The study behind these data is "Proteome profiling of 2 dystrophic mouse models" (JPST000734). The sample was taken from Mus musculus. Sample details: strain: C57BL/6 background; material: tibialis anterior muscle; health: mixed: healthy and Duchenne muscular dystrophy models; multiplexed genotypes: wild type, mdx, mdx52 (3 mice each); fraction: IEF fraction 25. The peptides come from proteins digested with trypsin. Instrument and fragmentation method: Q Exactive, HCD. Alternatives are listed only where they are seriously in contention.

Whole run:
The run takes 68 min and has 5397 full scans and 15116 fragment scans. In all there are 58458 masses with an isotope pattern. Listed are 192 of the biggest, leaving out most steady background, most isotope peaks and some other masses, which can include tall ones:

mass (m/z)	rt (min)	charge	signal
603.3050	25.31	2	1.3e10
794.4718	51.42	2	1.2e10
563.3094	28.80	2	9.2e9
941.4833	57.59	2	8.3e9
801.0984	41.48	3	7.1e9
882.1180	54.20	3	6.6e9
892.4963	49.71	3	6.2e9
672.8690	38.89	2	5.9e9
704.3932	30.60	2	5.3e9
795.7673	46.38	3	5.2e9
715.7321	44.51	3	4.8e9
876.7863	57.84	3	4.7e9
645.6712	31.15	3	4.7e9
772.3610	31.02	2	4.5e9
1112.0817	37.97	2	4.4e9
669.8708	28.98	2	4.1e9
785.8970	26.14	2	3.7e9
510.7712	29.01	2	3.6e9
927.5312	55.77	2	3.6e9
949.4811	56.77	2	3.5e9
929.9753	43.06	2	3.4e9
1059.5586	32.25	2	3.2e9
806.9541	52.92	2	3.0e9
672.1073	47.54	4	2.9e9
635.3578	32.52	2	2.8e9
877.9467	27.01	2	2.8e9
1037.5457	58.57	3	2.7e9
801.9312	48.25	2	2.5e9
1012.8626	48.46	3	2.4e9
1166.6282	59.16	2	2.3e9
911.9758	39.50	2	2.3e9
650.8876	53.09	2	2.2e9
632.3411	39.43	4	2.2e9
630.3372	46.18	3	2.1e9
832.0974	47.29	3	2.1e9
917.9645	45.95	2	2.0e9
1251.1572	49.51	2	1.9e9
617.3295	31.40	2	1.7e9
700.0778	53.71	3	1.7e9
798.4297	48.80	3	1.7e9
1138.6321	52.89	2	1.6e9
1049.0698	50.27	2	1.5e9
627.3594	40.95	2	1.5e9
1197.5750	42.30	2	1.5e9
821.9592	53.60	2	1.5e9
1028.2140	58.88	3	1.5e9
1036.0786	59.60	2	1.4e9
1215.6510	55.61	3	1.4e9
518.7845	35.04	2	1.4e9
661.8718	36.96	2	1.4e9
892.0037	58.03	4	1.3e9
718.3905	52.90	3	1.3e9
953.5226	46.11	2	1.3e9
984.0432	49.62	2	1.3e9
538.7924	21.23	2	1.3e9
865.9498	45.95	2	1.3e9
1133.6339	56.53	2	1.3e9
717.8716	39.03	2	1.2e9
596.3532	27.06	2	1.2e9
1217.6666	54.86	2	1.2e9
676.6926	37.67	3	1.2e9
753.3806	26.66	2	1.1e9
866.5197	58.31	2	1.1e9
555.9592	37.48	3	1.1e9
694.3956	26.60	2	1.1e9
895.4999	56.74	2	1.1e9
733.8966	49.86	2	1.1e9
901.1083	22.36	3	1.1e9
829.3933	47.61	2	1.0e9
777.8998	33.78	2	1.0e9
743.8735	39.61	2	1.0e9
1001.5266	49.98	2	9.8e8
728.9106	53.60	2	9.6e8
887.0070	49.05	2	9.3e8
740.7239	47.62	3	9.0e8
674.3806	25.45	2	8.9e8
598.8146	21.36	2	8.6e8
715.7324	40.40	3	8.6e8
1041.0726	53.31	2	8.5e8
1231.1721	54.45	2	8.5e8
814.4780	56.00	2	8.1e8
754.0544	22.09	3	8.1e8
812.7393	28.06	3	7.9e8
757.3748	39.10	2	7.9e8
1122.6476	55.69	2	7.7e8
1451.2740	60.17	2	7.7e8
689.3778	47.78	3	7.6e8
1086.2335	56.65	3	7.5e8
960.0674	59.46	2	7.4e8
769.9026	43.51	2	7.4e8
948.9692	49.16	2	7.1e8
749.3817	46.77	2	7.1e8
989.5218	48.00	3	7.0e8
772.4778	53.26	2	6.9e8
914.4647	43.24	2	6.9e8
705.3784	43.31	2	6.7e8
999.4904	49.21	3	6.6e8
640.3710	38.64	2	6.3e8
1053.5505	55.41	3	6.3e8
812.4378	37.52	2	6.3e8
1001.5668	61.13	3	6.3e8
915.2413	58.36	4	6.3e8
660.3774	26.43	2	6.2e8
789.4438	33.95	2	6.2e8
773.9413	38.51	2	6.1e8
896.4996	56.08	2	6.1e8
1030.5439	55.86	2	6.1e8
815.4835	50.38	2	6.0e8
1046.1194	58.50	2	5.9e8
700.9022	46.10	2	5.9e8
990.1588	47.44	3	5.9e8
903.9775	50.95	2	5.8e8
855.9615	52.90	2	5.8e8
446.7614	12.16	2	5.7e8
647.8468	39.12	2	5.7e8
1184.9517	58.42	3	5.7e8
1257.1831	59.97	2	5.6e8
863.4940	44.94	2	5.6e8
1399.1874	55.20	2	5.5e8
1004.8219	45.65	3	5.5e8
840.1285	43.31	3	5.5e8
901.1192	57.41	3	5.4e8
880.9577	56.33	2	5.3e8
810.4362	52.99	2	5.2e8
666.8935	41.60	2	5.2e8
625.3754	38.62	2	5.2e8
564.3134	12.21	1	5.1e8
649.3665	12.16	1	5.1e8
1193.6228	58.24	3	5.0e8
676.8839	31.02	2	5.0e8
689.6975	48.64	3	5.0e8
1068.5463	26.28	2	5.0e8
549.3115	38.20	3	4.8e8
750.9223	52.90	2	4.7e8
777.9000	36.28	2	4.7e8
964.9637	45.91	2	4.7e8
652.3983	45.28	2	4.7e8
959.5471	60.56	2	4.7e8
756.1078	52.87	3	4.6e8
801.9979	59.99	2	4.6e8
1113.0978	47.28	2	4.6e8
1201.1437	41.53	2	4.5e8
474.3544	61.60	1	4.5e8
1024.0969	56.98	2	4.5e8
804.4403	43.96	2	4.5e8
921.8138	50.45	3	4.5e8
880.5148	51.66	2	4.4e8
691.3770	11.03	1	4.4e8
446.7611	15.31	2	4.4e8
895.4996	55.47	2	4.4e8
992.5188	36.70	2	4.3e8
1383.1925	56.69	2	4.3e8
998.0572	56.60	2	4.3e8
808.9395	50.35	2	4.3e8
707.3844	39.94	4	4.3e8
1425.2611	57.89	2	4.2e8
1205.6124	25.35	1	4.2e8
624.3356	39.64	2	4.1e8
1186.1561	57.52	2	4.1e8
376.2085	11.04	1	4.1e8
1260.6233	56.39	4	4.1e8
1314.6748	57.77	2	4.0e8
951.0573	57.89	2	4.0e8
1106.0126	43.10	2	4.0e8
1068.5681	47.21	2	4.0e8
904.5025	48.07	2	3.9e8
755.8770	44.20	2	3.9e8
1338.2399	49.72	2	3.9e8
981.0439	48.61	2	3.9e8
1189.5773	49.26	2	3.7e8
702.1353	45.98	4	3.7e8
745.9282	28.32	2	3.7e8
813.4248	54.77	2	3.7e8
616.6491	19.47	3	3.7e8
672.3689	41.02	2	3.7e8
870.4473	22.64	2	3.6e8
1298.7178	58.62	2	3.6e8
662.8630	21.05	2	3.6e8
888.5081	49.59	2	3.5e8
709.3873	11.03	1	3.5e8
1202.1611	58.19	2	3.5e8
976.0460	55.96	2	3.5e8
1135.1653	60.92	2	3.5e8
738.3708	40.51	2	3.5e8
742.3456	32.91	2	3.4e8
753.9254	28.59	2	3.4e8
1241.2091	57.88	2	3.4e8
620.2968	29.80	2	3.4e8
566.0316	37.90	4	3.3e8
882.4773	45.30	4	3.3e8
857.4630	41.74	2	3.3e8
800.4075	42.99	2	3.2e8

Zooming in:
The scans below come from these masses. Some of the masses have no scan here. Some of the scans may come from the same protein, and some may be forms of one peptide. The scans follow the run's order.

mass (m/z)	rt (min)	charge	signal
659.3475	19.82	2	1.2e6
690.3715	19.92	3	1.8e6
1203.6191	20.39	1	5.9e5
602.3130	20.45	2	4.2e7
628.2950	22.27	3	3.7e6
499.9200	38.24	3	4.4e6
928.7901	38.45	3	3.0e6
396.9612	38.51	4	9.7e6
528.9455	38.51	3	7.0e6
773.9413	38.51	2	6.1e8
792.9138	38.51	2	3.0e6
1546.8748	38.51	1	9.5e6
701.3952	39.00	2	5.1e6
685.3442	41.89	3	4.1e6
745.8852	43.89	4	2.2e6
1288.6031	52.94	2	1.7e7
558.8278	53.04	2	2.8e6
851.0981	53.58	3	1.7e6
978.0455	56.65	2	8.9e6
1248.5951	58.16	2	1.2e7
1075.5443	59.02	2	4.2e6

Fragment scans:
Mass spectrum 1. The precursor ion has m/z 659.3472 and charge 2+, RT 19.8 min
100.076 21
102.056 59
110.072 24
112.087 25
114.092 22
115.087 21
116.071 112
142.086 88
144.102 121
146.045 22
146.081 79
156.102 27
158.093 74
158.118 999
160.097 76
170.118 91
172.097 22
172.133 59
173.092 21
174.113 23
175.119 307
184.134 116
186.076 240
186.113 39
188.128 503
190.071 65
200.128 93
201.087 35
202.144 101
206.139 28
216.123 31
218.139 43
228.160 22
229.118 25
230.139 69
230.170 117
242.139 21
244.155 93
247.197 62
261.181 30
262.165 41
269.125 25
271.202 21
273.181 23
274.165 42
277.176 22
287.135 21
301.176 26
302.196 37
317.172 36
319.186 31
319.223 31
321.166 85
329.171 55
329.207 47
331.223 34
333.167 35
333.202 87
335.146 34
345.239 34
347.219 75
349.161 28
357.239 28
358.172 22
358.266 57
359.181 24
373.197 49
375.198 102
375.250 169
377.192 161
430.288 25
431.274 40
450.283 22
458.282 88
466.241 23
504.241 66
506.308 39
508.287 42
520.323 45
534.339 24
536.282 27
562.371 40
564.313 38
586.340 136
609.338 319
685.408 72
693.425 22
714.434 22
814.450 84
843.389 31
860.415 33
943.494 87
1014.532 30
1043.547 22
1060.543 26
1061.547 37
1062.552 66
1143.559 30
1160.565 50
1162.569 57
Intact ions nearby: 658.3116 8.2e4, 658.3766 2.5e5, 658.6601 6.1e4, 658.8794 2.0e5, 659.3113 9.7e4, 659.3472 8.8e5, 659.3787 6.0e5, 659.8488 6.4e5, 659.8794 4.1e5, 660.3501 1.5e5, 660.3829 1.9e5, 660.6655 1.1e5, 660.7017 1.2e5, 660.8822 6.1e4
Fragment matches:
102.06,imm(E)
112.09,imm(R-NH3)
158.09,y1-NH3+
175.12,y1+
230.17,cleaved tag
287.14,y2-NH3+
358.17,y3-NH3+
375.20,y3+
430.29,a1+
458.28,b1+
504.24,y4+
586.34,b2+
685.41,b3+
814.45,b4+
843.39,y7-NH3+
860.42,y7+
943.49,b5+
1014.53,b6+
Top hit: [+229.1629]-K[+100.0160]QVEEAER
P(correct): 90%
Alternative assignments: none found
Source protein: Plectin (Plec, Q9QXS1)

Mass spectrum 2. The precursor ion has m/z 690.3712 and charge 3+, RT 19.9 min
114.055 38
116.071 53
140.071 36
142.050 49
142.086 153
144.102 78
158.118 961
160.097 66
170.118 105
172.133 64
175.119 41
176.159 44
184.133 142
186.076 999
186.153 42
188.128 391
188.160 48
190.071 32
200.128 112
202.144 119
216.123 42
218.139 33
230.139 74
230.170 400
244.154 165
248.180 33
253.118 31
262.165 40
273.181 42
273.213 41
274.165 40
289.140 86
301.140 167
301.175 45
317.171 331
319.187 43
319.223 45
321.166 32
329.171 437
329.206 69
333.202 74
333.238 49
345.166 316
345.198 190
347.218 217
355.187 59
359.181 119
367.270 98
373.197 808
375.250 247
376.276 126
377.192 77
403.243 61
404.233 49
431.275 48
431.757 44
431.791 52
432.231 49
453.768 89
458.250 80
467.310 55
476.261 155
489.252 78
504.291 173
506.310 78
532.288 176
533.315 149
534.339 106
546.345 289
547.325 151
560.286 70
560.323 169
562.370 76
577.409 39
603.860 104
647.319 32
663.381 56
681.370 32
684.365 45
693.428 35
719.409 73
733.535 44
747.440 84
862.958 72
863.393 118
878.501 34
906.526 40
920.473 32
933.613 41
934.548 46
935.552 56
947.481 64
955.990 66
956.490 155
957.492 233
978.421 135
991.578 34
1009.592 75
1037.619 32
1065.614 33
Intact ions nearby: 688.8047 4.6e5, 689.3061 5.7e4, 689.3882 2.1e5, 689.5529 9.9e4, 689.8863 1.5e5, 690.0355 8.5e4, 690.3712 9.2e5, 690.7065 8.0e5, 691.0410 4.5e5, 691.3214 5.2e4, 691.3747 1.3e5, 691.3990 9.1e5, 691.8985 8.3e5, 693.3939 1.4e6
Fragment matches:
230.17,cleaved tag
345.20,b1+
367.27,y2++
376.28,y1+
404.23,a2+
431.79,y3++
432.23,b2+
467.31,y4++
489.25,b3+
546.35,y6++
560.29,b4+
603.86,y7++
647.32,b5+
684.37,p-H2O+++
733.54,y2+
862.96,y13++
863.39,b7+
933.61,y4+
978.42,b8+
Top hit: [+229.1629]-DSGASTDDSAAEK[+229.1629]K[+229.1629]
P(correct): 90%
Alternative assignments: none found
Source protein: Plexin domain-containing protein 2 (Plxdc2, Q9DC11)

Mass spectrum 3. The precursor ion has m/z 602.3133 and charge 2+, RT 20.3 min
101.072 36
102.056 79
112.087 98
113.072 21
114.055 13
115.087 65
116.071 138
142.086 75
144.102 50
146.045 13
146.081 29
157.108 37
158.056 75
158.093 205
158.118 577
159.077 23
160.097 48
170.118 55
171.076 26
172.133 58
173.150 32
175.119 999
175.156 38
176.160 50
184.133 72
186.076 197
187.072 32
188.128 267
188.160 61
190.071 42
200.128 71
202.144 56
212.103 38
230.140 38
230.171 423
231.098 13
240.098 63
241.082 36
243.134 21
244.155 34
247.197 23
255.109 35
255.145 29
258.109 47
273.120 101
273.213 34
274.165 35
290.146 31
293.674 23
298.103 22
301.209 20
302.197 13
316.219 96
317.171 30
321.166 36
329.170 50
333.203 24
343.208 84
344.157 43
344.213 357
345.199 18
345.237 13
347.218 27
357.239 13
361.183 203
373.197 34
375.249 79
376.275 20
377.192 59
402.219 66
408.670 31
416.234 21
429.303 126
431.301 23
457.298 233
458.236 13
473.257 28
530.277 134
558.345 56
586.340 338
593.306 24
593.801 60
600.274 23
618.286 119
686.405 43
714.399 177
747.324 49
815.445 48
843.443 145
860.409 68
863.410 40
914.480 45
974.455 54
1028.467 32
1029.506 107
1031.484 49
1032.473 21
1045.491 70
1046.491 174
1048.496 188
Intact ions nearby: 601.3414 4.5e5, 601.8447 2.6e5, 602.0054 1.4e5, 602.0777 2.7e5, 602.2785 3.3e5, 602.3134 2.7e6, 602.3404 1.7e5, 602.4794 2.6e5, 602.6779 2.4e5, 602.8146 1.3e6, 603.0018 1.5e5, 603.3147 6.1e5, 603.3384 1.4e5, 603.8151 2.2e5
Fragment matches:
101.07,imm(Q)
102.06,imm(E)
112.09,imm(R-NH3)
157.11,y1-H2O+
158.09,y1-NH3+
159.08,AD-CO internal
175.12,y1+
187.07,AD internal
230.17,cleaved tag
240.10,EQ-H2O internal
243.13,LE internal
258.11,EQ internal
273.12,y2-NH3+
290.15,y2+
316.22,a1+
344.16,y3-NH3+
344.21,b1+
361.18,y3+
429.30,a2+
457.30,b2+
558.35,a3+
586.34,b3+
593.31,p-H2O++
593.80,p-NH3++
600.27,y5-H2O+
618.29,y5+
686.41,a4+
714.40,b4+
747.32,y6+
815.45,a5+
843.44,b5+
860.41,y7+
914.48,b6+
1029.51,b7+
Top hit: [+229.1629]-NLEQEADR
P(correct): 99%
Alternative assignments: none found
Source protein: Laminin subunit alpha-2 (Lama2, Q60675)

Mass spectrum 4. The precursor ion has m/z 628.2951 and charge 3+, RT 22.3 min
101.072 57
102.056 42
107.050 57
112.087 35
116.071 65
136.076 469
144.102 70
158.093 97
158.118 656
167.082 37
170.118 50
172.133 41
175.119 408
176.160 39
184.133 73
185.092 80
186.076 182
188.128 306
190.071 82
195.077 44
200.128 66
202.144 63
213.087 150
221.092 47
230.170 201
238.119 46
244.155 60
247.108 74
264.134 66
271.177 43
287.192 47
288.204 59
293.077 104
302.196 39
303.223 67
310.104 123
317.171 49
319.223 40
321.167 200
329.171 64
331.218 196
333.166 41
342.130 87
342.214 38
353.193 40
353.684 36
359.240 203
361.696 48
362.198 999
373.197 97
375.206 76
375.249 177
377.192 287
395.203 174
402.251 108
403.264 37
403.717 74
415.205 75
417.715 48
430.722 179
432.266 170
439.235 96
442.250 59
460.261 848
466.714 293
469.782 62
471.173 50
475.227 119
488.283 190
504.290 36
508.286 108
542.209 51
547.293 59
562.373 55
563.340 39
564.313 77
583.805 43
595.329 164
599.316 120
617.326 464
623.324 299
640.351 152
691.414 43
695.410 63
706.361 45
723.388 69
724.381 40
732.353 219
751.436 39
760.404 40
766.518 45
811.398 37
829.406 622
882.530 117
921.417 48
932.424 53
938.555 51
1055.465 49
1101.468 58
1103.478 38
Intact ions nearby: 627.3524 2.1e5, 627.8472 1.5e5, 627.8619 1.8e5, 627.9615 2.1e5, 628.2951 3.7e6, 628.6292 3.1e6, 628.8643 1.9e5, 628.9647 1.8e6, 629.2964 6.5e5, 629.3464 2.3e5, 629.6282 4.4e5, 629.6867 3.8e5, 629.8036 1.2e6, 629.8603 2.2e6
Fragment matches:
101.07,imm(Q)
102.06,imm(E)
112.09,imm(R-NH3)
136.08,imm(Y)
158.09,y1-NH3+
175.12,y1+
230.17,cleaved tag
271.18,y2-NH3+
287.19,b1+
288.20,y2+
342.13,PDE internal
342.21,y3-NH3+
359.24,y3+
415.21,y7++
471.17,PDEE internal
488.28,y4+
542.21,PDEEA internal
599.32,y5-H2O+
617.33,y5+
732.35,y6+
829.41,y7+
1055.47,y9-NH3+
Top hit: [+229.1629]-GTEYMQDPDEEALR
P(correct): 99%
Alternative assignments: none found
Source protein: LIM domain-binding protein 3 (Ldb3, Q9JKS4)

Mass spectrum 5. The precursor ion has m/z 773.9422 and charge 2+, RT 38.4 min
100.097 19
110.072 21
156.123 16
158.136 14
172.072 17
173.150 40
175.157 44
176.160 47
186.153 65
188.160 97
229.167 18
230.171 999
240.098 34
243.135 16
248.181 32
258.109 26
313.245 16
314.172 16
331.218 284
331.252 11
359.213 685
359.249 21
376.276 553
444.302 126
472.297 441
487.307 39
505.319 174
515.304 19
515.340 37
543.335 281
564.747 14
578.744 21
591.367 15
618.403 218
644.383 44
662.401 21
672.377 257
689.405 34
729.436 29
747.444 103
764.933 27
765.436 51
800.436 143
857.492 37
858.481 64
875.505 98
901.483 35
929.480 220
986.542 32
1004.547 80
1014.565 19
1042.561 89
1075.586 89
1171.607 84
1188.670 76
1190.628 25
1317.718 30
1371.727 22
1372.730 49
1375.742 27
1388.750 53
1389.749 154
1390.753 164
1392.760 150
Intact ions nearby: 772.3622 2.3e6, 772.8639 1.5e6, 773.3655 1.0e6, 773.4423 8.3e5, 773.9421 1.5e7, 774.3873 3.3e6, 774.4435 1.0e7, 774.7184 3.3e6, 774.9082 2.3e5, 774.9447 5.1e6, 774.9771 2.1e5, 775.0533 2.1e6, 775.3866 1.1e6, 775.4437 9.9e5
Fragment matches:
230.17,cleaved tag
240.10,EQ-H2O internal
243.14,EL internal
258.11,EQ internal
314.17,LAE internal
331.22,a1+
359.21,b1+
359.25,y1-NH3+
376.28,y1+
444.30,a2+
472.30,b2+
487.31,y2-H2O+
505.32,y2+
515.34,a3+
543.34,b3+
618.40,y3+
644.38,a4+
672.38,b4+
729.44,y4-H2O+
747.44,y4+
764.93,p-H2O++
800.44,b5+
857.49,y5-H2O+
858.48,y5-NH3+
875.51,y5+
901.48,a6+
929.48,b6+
986.54,y6-H2O+
1004.55,y6+
1014.57,a7+
1042.56,b7+
1075.59,y7+
1171.61,b8+
1188.67,y8+
Top hit: [+229.1629]-ELAEQELEK[+229.1629]
P(correct): 99%
Alternative assignments: none found
Source protein: Plectin (Plec, Q9QXS1)

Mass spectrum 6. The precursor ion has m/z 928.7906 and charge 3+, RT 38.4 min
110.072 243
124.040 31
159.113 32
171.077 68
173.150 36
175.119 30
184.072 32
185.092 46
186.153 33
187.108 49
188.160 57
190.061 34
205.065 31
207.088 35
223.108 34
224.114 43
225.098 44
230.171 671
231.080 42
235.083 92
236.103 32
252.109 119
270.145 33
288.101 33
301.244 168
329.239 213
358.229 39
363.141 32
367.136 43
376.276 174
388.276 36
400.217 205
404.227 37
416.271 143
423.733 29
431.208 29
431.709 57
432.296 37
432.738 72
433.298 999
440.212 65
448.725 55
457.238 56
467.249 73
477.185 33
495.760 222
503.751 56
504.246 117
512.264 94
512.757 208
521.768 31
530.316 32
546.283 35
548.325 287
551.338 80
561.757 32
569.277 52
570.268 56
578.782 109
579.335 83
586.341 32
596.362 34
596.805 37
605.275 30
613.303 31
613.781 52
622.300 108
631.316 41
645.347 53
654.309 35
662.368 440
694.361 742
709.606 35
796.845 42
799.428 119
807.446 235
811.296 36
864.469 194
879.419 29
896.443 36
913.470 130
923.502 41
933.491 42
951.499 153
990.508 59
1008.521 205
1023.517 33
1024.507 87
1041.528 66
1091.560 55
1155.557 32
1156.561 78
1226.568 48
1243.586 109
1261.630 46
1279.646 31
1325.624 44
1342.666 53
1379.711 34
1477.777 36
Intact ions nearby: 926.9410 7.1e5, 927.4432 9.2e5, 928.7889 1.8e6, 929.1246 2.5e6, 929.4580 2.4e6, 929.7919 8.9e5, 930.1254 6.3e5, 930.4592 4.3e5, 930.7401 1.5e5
Fragment matches:
110.07,imm(H)
159.11,SV-CO internal
187.11,SV internal
205.07,GM[+15.9949] internal
224.11,NH-CO internal
230.17,cleaved tag
252.11,NH internal
301.24,a1+
329.24,b1+
367.14,HND internal
376.28,y1+
388.28,a2+
400.22,y5++
416.27,b2+
433.30,y2+
448.73,y6-NH3++
457.24,y6++
512.26,y7-H2O++
512.76,y7-NH3++
530.32,y3-H2O+
548.33,y3+
551.34,a3+
570.27,y8-NH3++
578.78,y8++
579.34,b3+
613.78,y9-NH3++
622.30,y9++
645.35,y4-NH3+
662.37,y4+
694.36,b4+
799.43,y5+
807.45,b5+
864.47,b6+
896.44,y6-NH3+
913.47,y6+
923.50,a7+
933.49,b7-H2O+
951.50,b7+
990.51,b8-H2O+
1008.52,b8+
1023.52,y7-H2O+
1024.51,y7-NH3+
1041.53,y7+
1091.56,b9-CH4SO+
1155.56,b9+
1156.56,y8+
1226.57,y9-NH3+
1243.59,y9+
1279.65,b11-CH4SO+
1325.62,b11-H2O+
1342.67,y10+
1477.78,b13-CH4SO+
Top hit: [+229.1629]-VSYDLGSGM[+15.9949]TSVVSN[+0.9840]QNHNDGK[+229.1629]
P(correct): 99%
Alternative assignments: none found
Source protein: Laminin subunit alpha-2 (Lama2, Q60675)

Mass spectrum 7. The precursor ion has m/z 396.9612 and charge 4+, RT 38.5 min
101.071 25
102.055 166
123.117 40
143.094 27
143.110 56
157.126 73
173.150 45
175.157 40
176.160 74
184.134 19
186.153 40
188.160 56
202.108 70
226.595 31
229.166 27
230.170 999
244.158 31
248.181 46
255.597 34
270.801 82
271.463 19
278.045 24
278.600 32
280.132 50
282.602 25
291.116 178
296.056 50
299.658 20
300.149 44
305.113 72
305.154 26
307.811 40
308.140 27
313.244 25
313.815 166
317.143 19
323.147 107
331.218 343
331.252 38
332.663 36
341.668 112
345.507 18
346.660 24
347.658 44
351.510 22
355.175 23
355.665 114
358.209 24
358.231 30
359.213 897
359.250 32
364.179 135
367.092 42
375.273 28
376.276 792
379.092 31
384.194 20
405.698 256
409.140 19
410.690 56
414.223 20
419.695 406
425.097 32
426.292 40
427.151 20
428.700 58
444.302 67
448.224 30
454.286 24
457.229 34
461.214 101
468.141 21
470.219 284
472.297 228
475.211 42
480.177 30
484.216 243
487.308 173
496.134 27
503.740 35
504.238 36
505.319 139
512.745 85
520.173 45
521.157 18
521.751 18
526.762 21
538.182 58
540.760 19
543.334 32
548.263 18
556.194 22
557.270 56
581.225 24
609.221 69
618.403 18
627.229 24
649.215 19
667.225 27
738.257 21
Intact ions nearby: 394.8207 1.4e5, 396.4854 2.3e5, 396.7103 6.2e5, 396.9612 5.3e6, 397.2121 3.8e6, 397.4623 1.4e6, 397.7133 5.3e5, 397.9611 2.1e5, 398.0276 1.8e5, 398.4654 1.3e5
Against scan 5, this peptide measures about 37.95 Da heavier. The peaks in common include that scan's b1+, b2+, b3+, y1+, y2+ and y3+.
Fragment matches:
101.07,imm(Q)
102.06,imm(E)
230.17,cleaved tag
244.16,y2-H2O++
331.22,a1+
359.21,b1+
359.25,y1-NH3+
367.09,AE[+37.9469]Q internal
376.28,y1+
425.10,E[+37.9469]QE internal
444.30,a2+
454.29,b2-H2O+
472.30,b2+
480.18,LAE[+37.9469]Q internal
487.31,y2-H2O+
496.13,AE[+37.9469]QE internal
505.32,y2+
512.75,y6-H2O++
521.75,y6++
538.18,E[+37.9469]QEL internal
543.33,b3+
548.26,y7-H2O++
557.27,y7++
618.40,y3+
Top hit: [+229.1629]-ELAEQELEK[+229.1629] and a calcium ion in place of two protons (+37.947 Da), position not fixed by the fragments
P(correct): 90%
Alternative assignments: none found
Source protein: Plectin (Plec, Q9QXS1)

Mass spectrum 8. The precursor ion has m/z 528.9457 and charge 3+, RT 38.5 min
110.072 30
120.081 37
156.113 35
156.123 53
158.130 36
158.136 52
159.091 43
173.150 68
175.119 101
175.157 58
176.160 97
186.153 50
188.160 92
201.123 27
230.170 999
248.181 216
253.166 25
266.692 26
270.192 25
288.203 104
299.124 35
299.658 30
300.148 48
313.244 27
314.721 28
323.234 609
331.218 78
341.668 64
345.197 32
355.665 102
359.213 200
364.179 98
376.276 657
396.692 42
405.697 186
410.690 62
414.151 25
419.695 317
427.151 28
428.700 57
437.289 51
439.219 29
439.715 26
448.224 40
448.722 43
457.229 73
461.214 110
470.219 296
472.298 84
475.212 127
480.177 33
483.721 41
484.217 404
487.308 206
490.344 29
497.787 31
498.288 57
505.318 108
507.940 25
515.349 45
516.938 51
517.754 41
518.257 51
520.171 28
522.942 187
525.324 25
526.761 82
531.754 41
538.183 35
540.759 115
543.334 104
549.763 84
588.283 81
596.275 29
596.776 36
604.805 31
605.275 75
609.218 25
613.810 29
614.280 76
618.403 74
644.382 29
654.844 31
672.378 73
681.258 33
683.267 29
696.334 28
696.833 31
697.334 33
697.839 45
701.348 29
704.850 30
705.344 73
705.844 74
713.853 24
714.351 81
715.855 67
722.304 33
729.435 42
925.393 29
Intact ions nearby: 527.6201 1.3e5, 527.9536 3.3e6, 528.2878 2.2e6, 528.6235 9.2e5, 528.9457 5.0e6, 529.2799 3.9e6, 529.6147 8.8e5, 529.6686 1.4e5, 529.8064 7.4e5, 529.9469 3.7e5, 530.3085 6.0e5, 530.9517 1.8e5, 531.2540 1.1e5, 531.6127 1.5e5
The same neutral mass and time as scan 7, whose b2+, b3+, y2+ and y3+ are here too. So it is probably the same peptide, although on its own this scan gives no match.
Fragment matches: no assignments
Top hit: none found

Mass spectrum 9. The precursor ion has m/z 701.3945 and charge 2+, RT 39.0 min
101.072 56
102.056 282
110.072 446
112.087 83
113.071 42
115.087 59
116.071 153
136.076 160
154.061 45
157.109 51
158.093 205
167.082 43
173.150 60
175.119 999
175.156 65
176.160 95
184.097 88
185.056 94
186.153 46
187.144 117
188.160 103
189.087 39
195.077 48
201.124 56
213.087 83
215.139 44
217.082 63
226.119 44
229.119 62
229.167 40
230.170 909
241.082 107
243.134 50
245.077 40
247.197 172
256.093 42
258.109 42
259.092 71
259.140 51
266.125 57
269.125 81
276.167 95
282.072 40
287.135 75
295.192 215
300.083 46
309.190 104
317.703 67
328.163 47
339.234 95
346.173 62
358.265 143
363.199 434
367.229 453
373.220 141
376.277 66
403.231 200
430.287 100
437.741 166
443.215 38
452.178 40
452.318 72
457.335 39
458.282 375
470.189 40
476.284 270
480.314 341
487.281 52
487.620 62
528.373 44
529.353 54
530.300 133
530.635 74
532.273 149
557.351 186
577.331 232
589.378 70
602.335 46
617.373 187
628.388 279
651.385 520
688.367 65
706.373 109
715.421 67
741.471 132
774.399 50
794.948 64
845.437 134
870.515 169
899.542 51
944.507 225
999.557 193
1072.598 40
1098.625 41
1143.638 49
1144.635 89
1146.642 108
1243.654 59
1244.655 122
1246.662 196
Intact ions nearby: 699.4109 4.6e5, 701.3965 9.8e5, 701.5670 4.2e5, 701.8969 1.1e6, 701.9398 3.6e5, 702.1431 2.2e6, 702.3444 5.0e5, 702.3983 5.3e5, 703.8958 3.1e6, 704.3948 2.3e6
Fragment matches:
102.06,imm(E)
112.09,imm(R-NH3)
157.11,y1-H2O+
158.09,y1-NH3+
175.12,y1+
230.17,cleaved tag
287.14,y2-NH3+
403.23,y3+
430.29,a1+
443.22,ALEE internal
458.28,b1+
529.35,a2+
532.27,y4+
557.35,b2+
628.39,b3+
741.47,b4+
774.40,y6+
845.44,y7+
870.52,b5+
944.51,y8+
999.56,b6+
1098.63,b7+
Top hit: [+229.1629]-K[+100.0160]VALEEVER
P(correct): 90%
Alternative assignments: none found
Source protein: Plectin (Plec, Q9QXS1)

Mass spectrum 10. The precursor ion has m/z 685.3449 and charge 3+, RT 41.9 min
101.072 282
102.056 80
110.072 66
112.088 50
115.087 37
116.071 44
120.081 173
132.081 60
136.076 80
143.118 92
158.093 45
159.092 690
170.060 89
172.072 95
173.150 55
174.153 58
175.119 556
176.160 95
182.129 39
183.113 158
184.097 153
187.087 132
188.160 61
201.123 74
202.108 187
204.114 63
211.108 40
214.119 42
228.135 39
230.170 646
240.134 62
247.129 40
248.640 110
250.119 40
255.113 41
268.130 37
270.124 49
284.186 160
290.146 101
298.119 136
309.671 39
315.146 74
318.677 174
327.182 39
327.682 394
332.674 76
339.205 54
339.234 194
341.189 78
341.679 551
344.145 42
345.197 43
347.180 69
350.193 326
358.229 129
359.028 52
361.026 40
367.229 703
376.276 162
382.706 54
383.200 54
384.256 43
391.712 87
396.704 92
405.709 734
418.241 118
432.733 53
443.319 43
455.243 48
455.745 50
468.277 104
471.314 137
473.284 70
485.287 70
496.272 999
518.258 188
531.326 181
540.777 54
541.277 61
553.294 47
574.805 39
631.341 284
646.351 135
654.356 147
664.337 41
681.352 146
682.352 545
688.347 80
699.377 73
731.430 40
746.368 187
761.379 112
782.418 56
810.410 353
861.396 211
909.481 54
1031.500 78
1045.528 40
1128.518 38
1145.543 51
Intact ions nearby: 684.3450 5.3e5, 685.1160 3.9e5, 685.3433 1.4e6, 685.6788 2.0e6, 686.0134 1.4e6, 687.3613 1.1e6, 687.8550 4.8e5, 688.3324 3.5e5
Fragment matches:
101.07,imm(Q)
102.06,imm(E)
110.07,imm(H)
112.09,imm(R-NH3)
158.09,y1-NH3+
159.09,imm(W)
172.07,NG internal
175.12,y1+
214.12,VN internal
228.14,QV internal
230.17,cleaved tag
248.64,b2++
290.15,y2+
315.15,WQ internal
332.67,b3-H2O++
339.23,a1+
341.68,b3++
344.15,K[+100.0160]D internal
367.23,b1+
396.70,b4-H2O++
405.71,b4++
455.24,b5++
455.75,b5++ isotope
468.28,a2+
496.27,b2+
518.26,y3+
540.78,b7++
541.28,b7++ isotope
631.34,y4+
654.36,a3+
664.34,b3-H2O+
682.35,b3+
746.37,y5+
782.42,a4+
810.41,b4+
861.40,y6+
909.48,b5+
1031.50,y8+
1128.52,y9-NH3+
1145.54,y9+
Top hit: [+229.1629]-HEWQVNGLDDIK[+100.0160]DR
P(correct): 85%
Alternative assignments: none of these (15%)
Source protein: Cofilin-2 (Cfl2, P45591)

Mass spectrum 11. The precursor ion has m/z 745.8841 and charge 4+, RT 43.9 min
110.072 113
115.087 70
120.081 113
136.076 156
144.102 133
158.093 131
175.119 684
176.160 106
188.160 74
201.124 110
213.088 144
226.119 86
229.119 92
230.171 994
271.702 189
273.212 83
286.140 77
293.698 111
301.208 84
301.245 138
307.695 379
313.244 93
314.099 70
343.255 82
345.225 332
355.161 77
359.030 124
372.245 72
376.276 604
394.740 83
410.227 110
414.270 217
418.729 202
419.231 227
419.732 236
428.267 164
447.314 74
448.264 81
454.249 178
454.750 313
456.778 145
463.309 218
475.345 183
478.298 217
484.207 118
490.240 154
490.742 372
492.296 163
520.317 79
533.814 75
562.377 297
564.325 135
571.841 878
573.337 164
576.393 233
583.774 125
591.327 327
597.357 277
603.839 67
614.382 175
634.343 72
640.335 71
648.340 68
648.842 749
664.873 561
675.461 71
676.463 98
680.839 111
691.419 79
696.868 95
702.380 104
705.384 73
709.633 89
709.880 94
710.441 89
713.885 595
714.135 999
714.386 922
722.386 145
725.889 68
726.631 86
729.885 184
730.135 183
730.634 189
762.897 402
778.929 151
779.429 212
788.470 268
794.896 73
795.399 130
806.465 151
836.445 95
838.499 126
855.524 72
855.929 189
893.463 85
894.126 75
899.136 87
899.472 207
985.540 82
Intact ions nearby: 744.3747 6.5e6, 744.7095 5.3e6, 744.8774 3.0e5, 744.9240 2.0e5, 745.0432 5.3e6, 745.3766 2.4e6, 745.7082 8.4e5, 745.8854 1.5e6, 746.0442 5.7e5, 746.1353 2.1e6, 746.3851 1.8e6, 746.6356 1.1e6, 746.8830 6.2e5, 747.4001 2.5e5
Fragment matches:
158.09,y1-NH3+
175.12,y1+
230.17,cleaved tag
307.70,b3++
343.26,b1+
345.23,y3+
428.27,b5++
448.26,b6-NH3++
456.78,b6++
492.30,b7++
571.84,y8-CH4SO++
573.34,y5+
597.36,b3-NH3+
603.84,y8++
614.38,b3+
664.87,y10-CH4SO++
680.84,b10++
696.87,y10++
702.38,y6+
710.44,b4-NH3+
729.89,p-CH4SO++++
730.14,p-CH4SO++++ isotope
794.90,b12++
795.40,b12++ isotope
838.50,b5-NH3+
855.52,b5+
Top hit: [+229.1629]-LRDLQGAM[+15.9949]DDLDADM[+15.9949]K[+229.1629]EVEAVR
P(correct): 99%
Alternative assignments: none found
Source protein: Utrophin (Utrn, E9Q6R7)

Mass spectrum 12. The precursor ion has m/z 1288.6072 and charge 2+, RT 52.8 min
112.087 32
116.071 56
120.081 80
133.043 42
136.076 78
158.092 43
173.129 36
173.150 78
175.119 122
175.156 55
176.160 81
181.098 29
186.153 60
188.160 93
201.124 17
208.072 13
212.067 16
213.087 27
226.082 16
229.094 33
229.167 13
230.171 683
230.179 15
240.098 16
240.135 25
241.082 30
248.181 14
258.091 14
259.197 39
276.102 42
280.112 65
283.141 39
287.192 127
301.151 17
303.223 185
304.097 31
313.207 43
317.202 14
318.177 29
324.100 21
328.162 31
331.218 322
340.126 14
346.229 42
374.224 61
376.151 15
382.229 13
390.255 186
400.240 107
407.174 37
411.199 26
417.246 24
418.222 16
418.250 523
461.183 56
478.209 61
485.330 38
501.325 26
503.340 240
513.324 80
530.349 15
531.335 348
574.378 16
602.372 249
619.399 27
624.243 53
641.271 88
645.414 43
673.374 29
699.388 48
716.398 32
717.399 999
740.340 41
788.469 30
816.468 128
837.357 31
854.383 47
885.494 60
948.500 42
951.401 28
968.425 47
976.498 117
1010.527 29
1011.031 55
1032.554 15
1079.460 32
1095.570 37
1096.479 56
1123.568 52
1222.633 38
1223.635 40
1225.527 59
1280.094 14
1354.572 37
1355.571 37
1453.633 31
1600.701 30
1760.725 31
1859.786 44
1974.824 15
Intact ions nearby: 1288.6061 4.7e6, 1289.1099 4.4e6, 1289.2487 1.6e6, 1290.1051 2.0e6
Fragment matches:
112.09,imm(R-NH3)
120.08,imm(F)
133.04,imm(C(cam))
136.08,imm(Y)
158.09,y1-NH3+
173.13,SL-CO internal
175.12,y1+
201.12,SL internal
229.09,NN internal
230.17,cleaved tag
276.10,C[+57.0215]E[+14.0157]-CO internal
301.15,y2-NH3+
303.22,a1+
304.10,C[+57.0215]E[+14.0157] internal
318.18,y2+
324.10,YC[+57.0215] internal
328.16,NNV internal
331.22,b1+
390.26,a2+
400.24,b2-H2O+
407.17,VC[+57.0215]F internal
418.25,b2+
461.18,y3-NH3+
478.21,y3+
503.34,a3+
513.32,b3-H2O+
531.34,b3+
574.38,a4+
602.37,b4+
624.24,y4-NH3+
641.27,y4+
699.39,b5-H2O+
717.40,b5+
740.34,y5+
788.47,a6+
816.47,b6+
837.36,y6-NH3+
854.38,y6+
948.50,a7+
951.40,y7-NH3+
968.43,y7+
976.50,b7+
1079.46,y8-NH3+
1095.57,a8+
1096.48,y8+
1123.57,b8+
1222.63,b9+
1223.64,b9+ isotope
1225.53,y9+
1280.09,p-NH3++
1354.57,y10+
1355.57,y10+ isotope
1453.63,y11+
1600.70,y12+
1760.73,y13+
1974.82,y15+
Top hit: [+229.1629]-TSLADVC[+57.0215]FVEEQNNVYC[+57.0215]E[+14.0157]R
P(correct): 90%
Alternative assignments: none found
Source protein: LIM domain-binding protein 3 (Ldb3, Q9JKS4)

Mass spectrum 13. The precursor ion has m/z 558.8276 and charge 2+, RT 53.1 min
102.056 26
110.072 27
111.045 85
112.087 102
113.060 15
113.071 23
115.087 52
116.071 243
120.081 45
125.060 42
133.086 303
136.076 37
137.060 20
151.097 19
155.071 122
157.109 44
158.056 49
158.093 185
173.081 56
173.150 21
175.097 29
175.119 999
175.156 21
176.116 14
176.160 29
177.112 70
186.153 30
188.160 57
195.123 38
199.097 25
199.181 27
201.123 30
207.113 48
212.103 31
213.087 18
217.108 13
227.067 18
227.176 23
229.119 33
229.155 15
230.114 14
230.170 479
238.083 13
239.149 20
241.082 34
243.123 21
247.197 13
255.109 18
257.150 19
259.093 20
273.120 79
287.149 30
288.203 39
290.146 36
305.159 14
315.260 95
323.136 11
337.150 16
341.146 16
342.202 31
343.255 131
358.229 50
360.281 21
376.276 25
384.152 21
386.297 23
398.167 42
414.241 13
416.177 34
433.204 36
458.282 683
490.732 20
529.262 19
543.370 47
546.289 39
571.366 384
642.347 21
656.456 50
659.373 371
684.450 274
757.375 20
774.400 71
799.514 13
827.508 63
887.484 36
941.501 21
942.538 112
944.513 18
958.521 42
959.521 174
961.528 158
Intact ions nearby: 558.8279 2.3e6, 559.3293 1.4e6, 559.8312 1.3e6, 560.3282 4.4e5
Fragment matches:
112.09,imm(R-NH3)
157.11,y1-H2O+
158.09,y1-NH3+
175.12,y1+
199.18,LL-CO internal
201.12,DL-CO internal
227.18,LL internal
229.12,DL internal
229.16,LE[+14.0157]-CO internal
230.17,cleaved tag
241.08,E[+14.0157]D-H2O internal
257.15,LE[+14.0157] internal
259.09,E[+14.0157]D internal
273.12,y2-NH3+
290.15,y2+
315.26,a1+
342.20,DLL internal
343.26,b1+
416.18,y3-NH3+
433.20,y3+
458.28,b2+
529.26,y4-NH3+
543.37,a3+
546.29,y4+
571.37,b3+
642.35,y5-NH3+
656.46,a4+
659.37,y5+
684.45,b4+
757.38,y6-NH3+
774.40,y6+
799.51,a5+
827.51,b5+
942.54,b6+
Top hit: [+229.1629]-LDLLE[+14.0157]DR
P(correct): 90%
Alternative assignments: none found
Source protein: Neutral alpha-glucosidase AB (Ganab, Q8BHN3)

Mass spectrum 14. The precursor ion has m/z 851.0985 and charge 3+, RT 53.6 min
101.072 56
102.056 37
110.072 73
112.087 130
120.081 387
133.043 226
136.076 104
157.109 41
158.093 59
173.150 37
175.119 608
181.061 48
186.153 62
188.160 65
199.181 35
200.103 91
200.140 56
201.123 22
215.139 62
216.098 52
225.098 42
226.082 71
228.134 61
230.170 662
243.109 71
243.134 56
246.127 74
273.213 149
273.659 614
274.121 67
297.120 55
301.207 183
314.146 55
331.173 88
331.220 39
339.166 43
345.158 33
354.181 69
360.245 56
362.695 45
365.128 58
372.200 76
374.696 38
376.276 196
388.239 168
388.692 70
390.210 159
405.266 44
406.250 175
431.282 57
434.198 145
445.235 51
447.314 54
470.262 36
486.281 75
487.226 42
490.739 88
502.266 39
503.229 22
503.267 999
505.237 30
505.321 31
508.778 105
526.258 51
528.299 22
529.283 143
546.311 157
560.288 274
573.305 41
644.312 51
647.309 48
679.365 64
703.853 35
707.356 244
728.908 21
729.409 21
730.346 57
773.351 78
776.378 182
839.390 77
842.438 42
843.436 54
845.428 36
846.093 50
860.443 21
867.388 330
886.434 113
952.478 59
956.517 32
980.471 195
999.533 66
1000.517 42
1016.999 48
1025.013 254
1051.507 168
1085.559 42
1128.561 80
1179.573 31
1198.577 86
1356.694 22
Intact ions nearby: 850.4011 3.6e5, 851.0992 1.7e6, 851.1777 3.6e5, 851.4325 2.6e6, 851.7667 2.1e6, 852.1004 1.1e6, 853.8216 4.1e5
Fragment matches:
101.07,imm(Q)
102.06,imm(E)
112.09,imm(R-NH3)
120.08,imm(F)
133.04,imm(C(cam))
157.11,y1-H2O+
158.09,y1-NH3+
175.12,y1+
200.10,AQ internal
200.14,NI-CO internal
215.14,IE-CO internal
216.10,SQ internal
228.13,NI internal
230.17,cleaved tag
243.11,QN internal
243.13,IE internal
246.13,C[+57.0215]I-CO internal
273.21,a1+
273.66,y4++
274.12,C[+57.0215]I internal
301.21,b1+
314.15,AQN internal
331.17,y5++
331.22,y2+
345.16,C[+57.0215]IA internal
360.25,a2+
365.13,GFC[+57.0215] internal
372.20,SQR internal
388.24,b2+
470.26,NIEL internal
487.23,DSQR internal
503.27,b3+
508.78,y8++
528.30,y4-H2O+
529.28,y4-NH3+
546.31,y4+
560.29,b4+
573.31,y9++
644.31,y5-NH3+
679.37,a5+
707.36,b5+
773.35,y6-NH3+
839.39,a6+
845.43,p-NH3+++
867.39,b6+
886.43,y7-NH3+
952.48,a7+
980.47,b7+
1025.01,y17++
1051.51,b8+
1128.56,y9-NH3+
1179.57,b9+
Top hit: [+229.1629]-ASDGFC[+57.0215]IAQNIELIEDSQRR
P(correct): 99%
Alternative assignments: none found
Source protein: Lymphocyte antigen 6C1 (Ly6c1, P0CW02) (or a close relative)

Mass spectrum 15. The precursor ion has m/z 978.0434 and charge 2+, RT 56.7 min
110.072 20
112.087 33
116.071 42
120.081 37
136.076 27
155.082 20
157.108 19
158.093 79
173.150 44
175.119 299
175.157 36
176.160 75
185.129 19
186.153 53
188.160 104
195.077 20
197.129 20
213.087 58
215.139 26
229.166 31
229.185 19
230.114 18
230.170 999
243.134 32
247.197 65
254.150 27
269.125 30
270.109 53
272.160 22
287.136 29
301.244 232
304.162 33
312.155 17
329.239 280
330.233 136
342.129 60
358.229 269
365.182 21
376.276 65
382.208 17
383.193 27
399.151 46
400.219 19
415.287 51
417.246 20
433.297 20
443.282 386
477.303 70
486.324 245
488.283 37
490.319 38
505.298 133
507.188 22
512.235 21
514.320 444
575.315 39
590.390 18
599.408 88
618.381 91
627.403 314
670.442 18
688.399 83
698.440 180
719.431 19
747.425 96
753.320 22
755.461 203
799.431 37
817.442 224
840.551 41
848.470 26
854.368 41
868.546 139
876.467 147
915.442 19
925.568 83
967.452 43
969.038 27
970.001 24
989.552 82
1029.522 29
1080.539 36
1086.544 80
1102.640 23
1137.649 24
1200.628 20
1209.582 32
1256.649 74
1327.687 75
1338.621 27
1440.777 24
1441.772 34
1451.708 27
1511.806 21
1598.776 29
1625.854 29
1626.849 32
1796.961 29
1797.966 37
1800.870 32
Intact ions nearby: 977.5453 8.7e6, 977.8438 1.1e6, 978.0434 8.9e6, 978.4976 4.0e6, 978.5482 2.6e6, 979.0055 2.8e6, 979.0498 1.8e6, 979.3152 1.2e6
Fragment matches:
112.09,imm(R-NH3)
155.08,GP internal
157.11,y1-H2O+
158.09,y1-NH3+
175.12,y1+
185.13,AL internal
213.09,PD internal
215.14,EL-CO internal
230.17,cleaved tag
243.13,EL internal
254.15,LSA-H2O internal
270.11,GPD internal
272.16,LSA internal
287.14,y2-NH3+
301.24,a1+
304.16,y2+
329.24,b1+
342.13,PDE internal
383.19,LGPD internal
399.15,GPDE internal
400.22,y3-NH3+
415.29,a2+
417.25,y3+
443.28,b2+
486.32,a3+
488.28,y4+
514.32,b3+
575.32,y5+
599.41,a4+
627.40,b4+
670.44,a5+
688.40,y6+
698.44,b5+
755.46,b6+
799.43,y7-H2O+
817.44,y7+
840.55,a7+
868.55,b7+
915.44,y8-NH3+
925.57,b8+
969.04,p-NH3++
1029.52,y9+
1086.54,y10+
1137.65,b10+
1256.65,y12+
1327.69,y13+
1440.78,y14+
1441.77,y14+ isotope
1511.81,y15+
1625.85,y16+
1626.85,y16+ isotope
Top hit: [+229.1629]-VNALAGLGPDELSALER picked at isotope +1
P(correct): 99%
Alternative assignments: none found
Source protein: Trophoblast glycoprotein-like (Tpbgl, Q8C013)

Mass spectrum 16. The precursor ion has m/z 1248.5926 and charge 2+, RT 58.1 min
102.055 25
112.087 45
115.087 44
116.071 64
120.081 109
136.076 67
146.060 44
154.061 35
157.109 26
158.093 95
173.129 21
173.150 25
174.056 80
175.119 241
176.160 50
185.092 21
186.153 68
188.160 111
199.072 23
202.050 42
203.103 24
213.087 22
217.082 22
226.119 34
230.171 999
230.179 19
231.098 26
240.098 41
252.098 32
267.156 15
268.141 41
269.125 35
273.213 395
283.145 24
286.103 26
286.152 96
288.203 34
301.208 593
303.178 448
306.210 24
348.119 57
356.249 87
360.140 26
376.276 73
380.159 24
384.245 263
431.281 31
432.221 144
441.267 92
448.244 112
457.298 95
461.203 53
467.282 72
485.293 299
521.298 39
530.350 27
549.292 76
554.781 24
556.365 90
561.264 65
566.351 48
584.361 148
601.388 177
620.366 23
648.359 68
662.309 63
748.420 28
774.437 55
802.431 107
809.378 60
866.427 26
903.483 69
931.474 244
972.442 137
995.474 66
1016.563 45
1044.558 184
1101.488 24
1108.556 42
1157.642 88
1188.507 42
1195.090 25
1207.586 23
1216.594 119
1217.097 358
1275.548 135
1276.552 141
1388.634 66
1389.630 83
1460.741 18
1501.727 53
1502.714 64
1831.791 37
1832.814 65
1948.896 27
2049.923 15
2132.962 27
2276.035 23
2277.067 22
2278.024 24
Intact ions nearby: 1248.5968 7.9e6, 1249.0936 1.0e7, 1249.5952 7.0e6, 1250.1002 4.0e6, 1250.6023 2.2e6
Fragment matches:
102.06,imm(E)
112.09,imm(R-NH3)
120.08,imm(F)
136.08,imm(Y)
157.11,y1-H2O+
158.09,y1-NH3+
175.12,y1+
230.17,cleaved tag
273.21,a1+
286.15,y2-NH3+
301.21,b1+
303.18,y2+
360.14,TEE internal
384.25,b2-CH4SO+
432.22,y3+
448.24,b2+
461.20,W[+31.9898]EL internal
485.29,b3-CH4SO+
521.30,a3+
549.29,b3+
561.26,y4+
584.36,b4-CH4SO+
620.37,a4+
648.36,b4+
662.31,y5+
802.43,b5-CH4SO+
809.38,y6+
866.43,b5+
931.47,b6-CH4SO+
972.44,y7+
995.47,b6+
1044.56,b7-CH4SO+
1101.49,y8+
1108.56,b7+
1157.64,b8-CH4SO+
1188.51,y9+
1216.59,p-CH4SO++
1275.55,y10+
1276.55,y10+ isotope
1388.63,y11+
1389.63,y11+ isotope
1460.74,b11-CH4SO+
1501.73,y12+
1831.79,y14-NH3+
Top hit: [+229.1629]-AM[+15.9949]TVW[+31.9898]ELISSEYFTEEQR
P(correct): 90%
Alternative assignments: none found
Source protein: Plectin (Plec, Q9QXS1)

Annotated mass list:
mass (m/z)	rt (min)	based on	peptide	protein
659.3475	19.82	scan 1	[+229.1629]-K[+100.0160]QVEEAER	Plec
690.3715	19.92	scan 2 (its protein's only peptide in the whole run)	[+229.1629]-DSGASTDDSAAEK[+229.1629]K[+229.1629]	Plxdc2 (rests on one peptide)
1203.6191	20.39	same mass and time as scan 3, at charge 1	[+229.1629]-NLEQEADR	Lama2
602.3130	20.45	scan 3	[+229.1629]-NLEQEADR	Lama2
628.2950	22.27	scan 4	[+229.1629]-GTEYMQDPDEEALR	Ldb3
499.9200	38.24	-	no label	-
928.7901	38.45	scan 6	[+229.1629]-VSYDLGSGM[+15.9949]TSVVSN[+0.9840]QNHNDGK[+229.1629]	Lama2
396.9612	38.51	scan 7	[+229.1629]-ELAEQELEK[+229.1629] with a calcium ion in place of two protons (+37.947 Da); the site is not settled	Plec
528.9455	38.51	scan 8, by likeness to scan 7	[+229.1629]-ELAEQELEK[+229.1629] and a calcium ion in place of two protons (+37.947 Da), position not fixed by the fragments	Plec
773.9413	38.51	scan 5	[+229.1629]-ELAEQELEK[+229.1629]	Plec
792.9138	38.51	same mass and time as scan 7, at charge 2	[+229.1629]-ELAEQELEK[+229.1629] with a calcium ion in place of two protons (+37.947 Da) (unlocalised)	Plec
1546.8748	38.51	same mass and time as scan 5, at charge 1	[+229.1629]-ELAEQELEK[+229.1629]	Plec
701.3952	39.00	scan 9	[+229.1629]-K[+100.0160]VALEEVER	Plec
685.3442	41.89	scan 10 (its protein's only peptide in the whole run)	[+229.1629]-HEWQVNGLDDIK[+100.0160]DR	Cfl2 (rests on one peptide)
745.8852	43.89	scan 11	[+229.1629]-LRDLQGAM[+15.9949]DDLDADM[+15.9949]K[+229.1629]EVEAVR	Utrn
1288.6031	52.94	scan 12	[+229.1629]-TSLADVC[+57.0215]FVEEQNNVYC[+57.0215]E[+14.0157]R	Ldb3
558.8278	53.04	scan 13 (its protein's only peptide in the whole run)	[+229.1629]-LDLLE[+14.0157]DR	Ganab (rests on one peptide)
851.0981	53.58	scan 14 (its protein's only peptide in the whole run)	[+229.1629]-ASDGFC[+57.0215]IAQNIELIEDSQRR	Ly6c1 (or a close relative) (rests on one peptide)
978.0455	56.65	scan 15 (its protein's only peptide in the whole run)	[+229.1629]-VNALAGLGPDELSALER picked at isotope +1	Tpbgl (rests on one peptide)
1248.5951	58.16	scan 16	[+229.1629]-AM[+15.9949]TVW[+31.9898]ELISSEYFTEEQR	Plec
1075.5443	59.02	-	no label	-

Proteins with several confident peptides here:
- Scans 1, 5, 7, 9 and 16: 4 peptides of Plectin (Plec, Q9QXS1). These scans cover residues 1833-1841, 2150-2158, 2254-2261 and 3394-3411 of its 4691 residues.
- Scans 3 and 6: 2 peptides of Laminin subunit alpha-2 (Lama2, Q60675). These scans cover residues 2097-2104 and 2396-2417 of its 3118 residues.
- Scans 4 and 12: 2 peptides of LIM domain-binding protein 3 (Ldb3, Q9JKS4). These scans cover residues 280-293 and 578-596 of its 723 residues.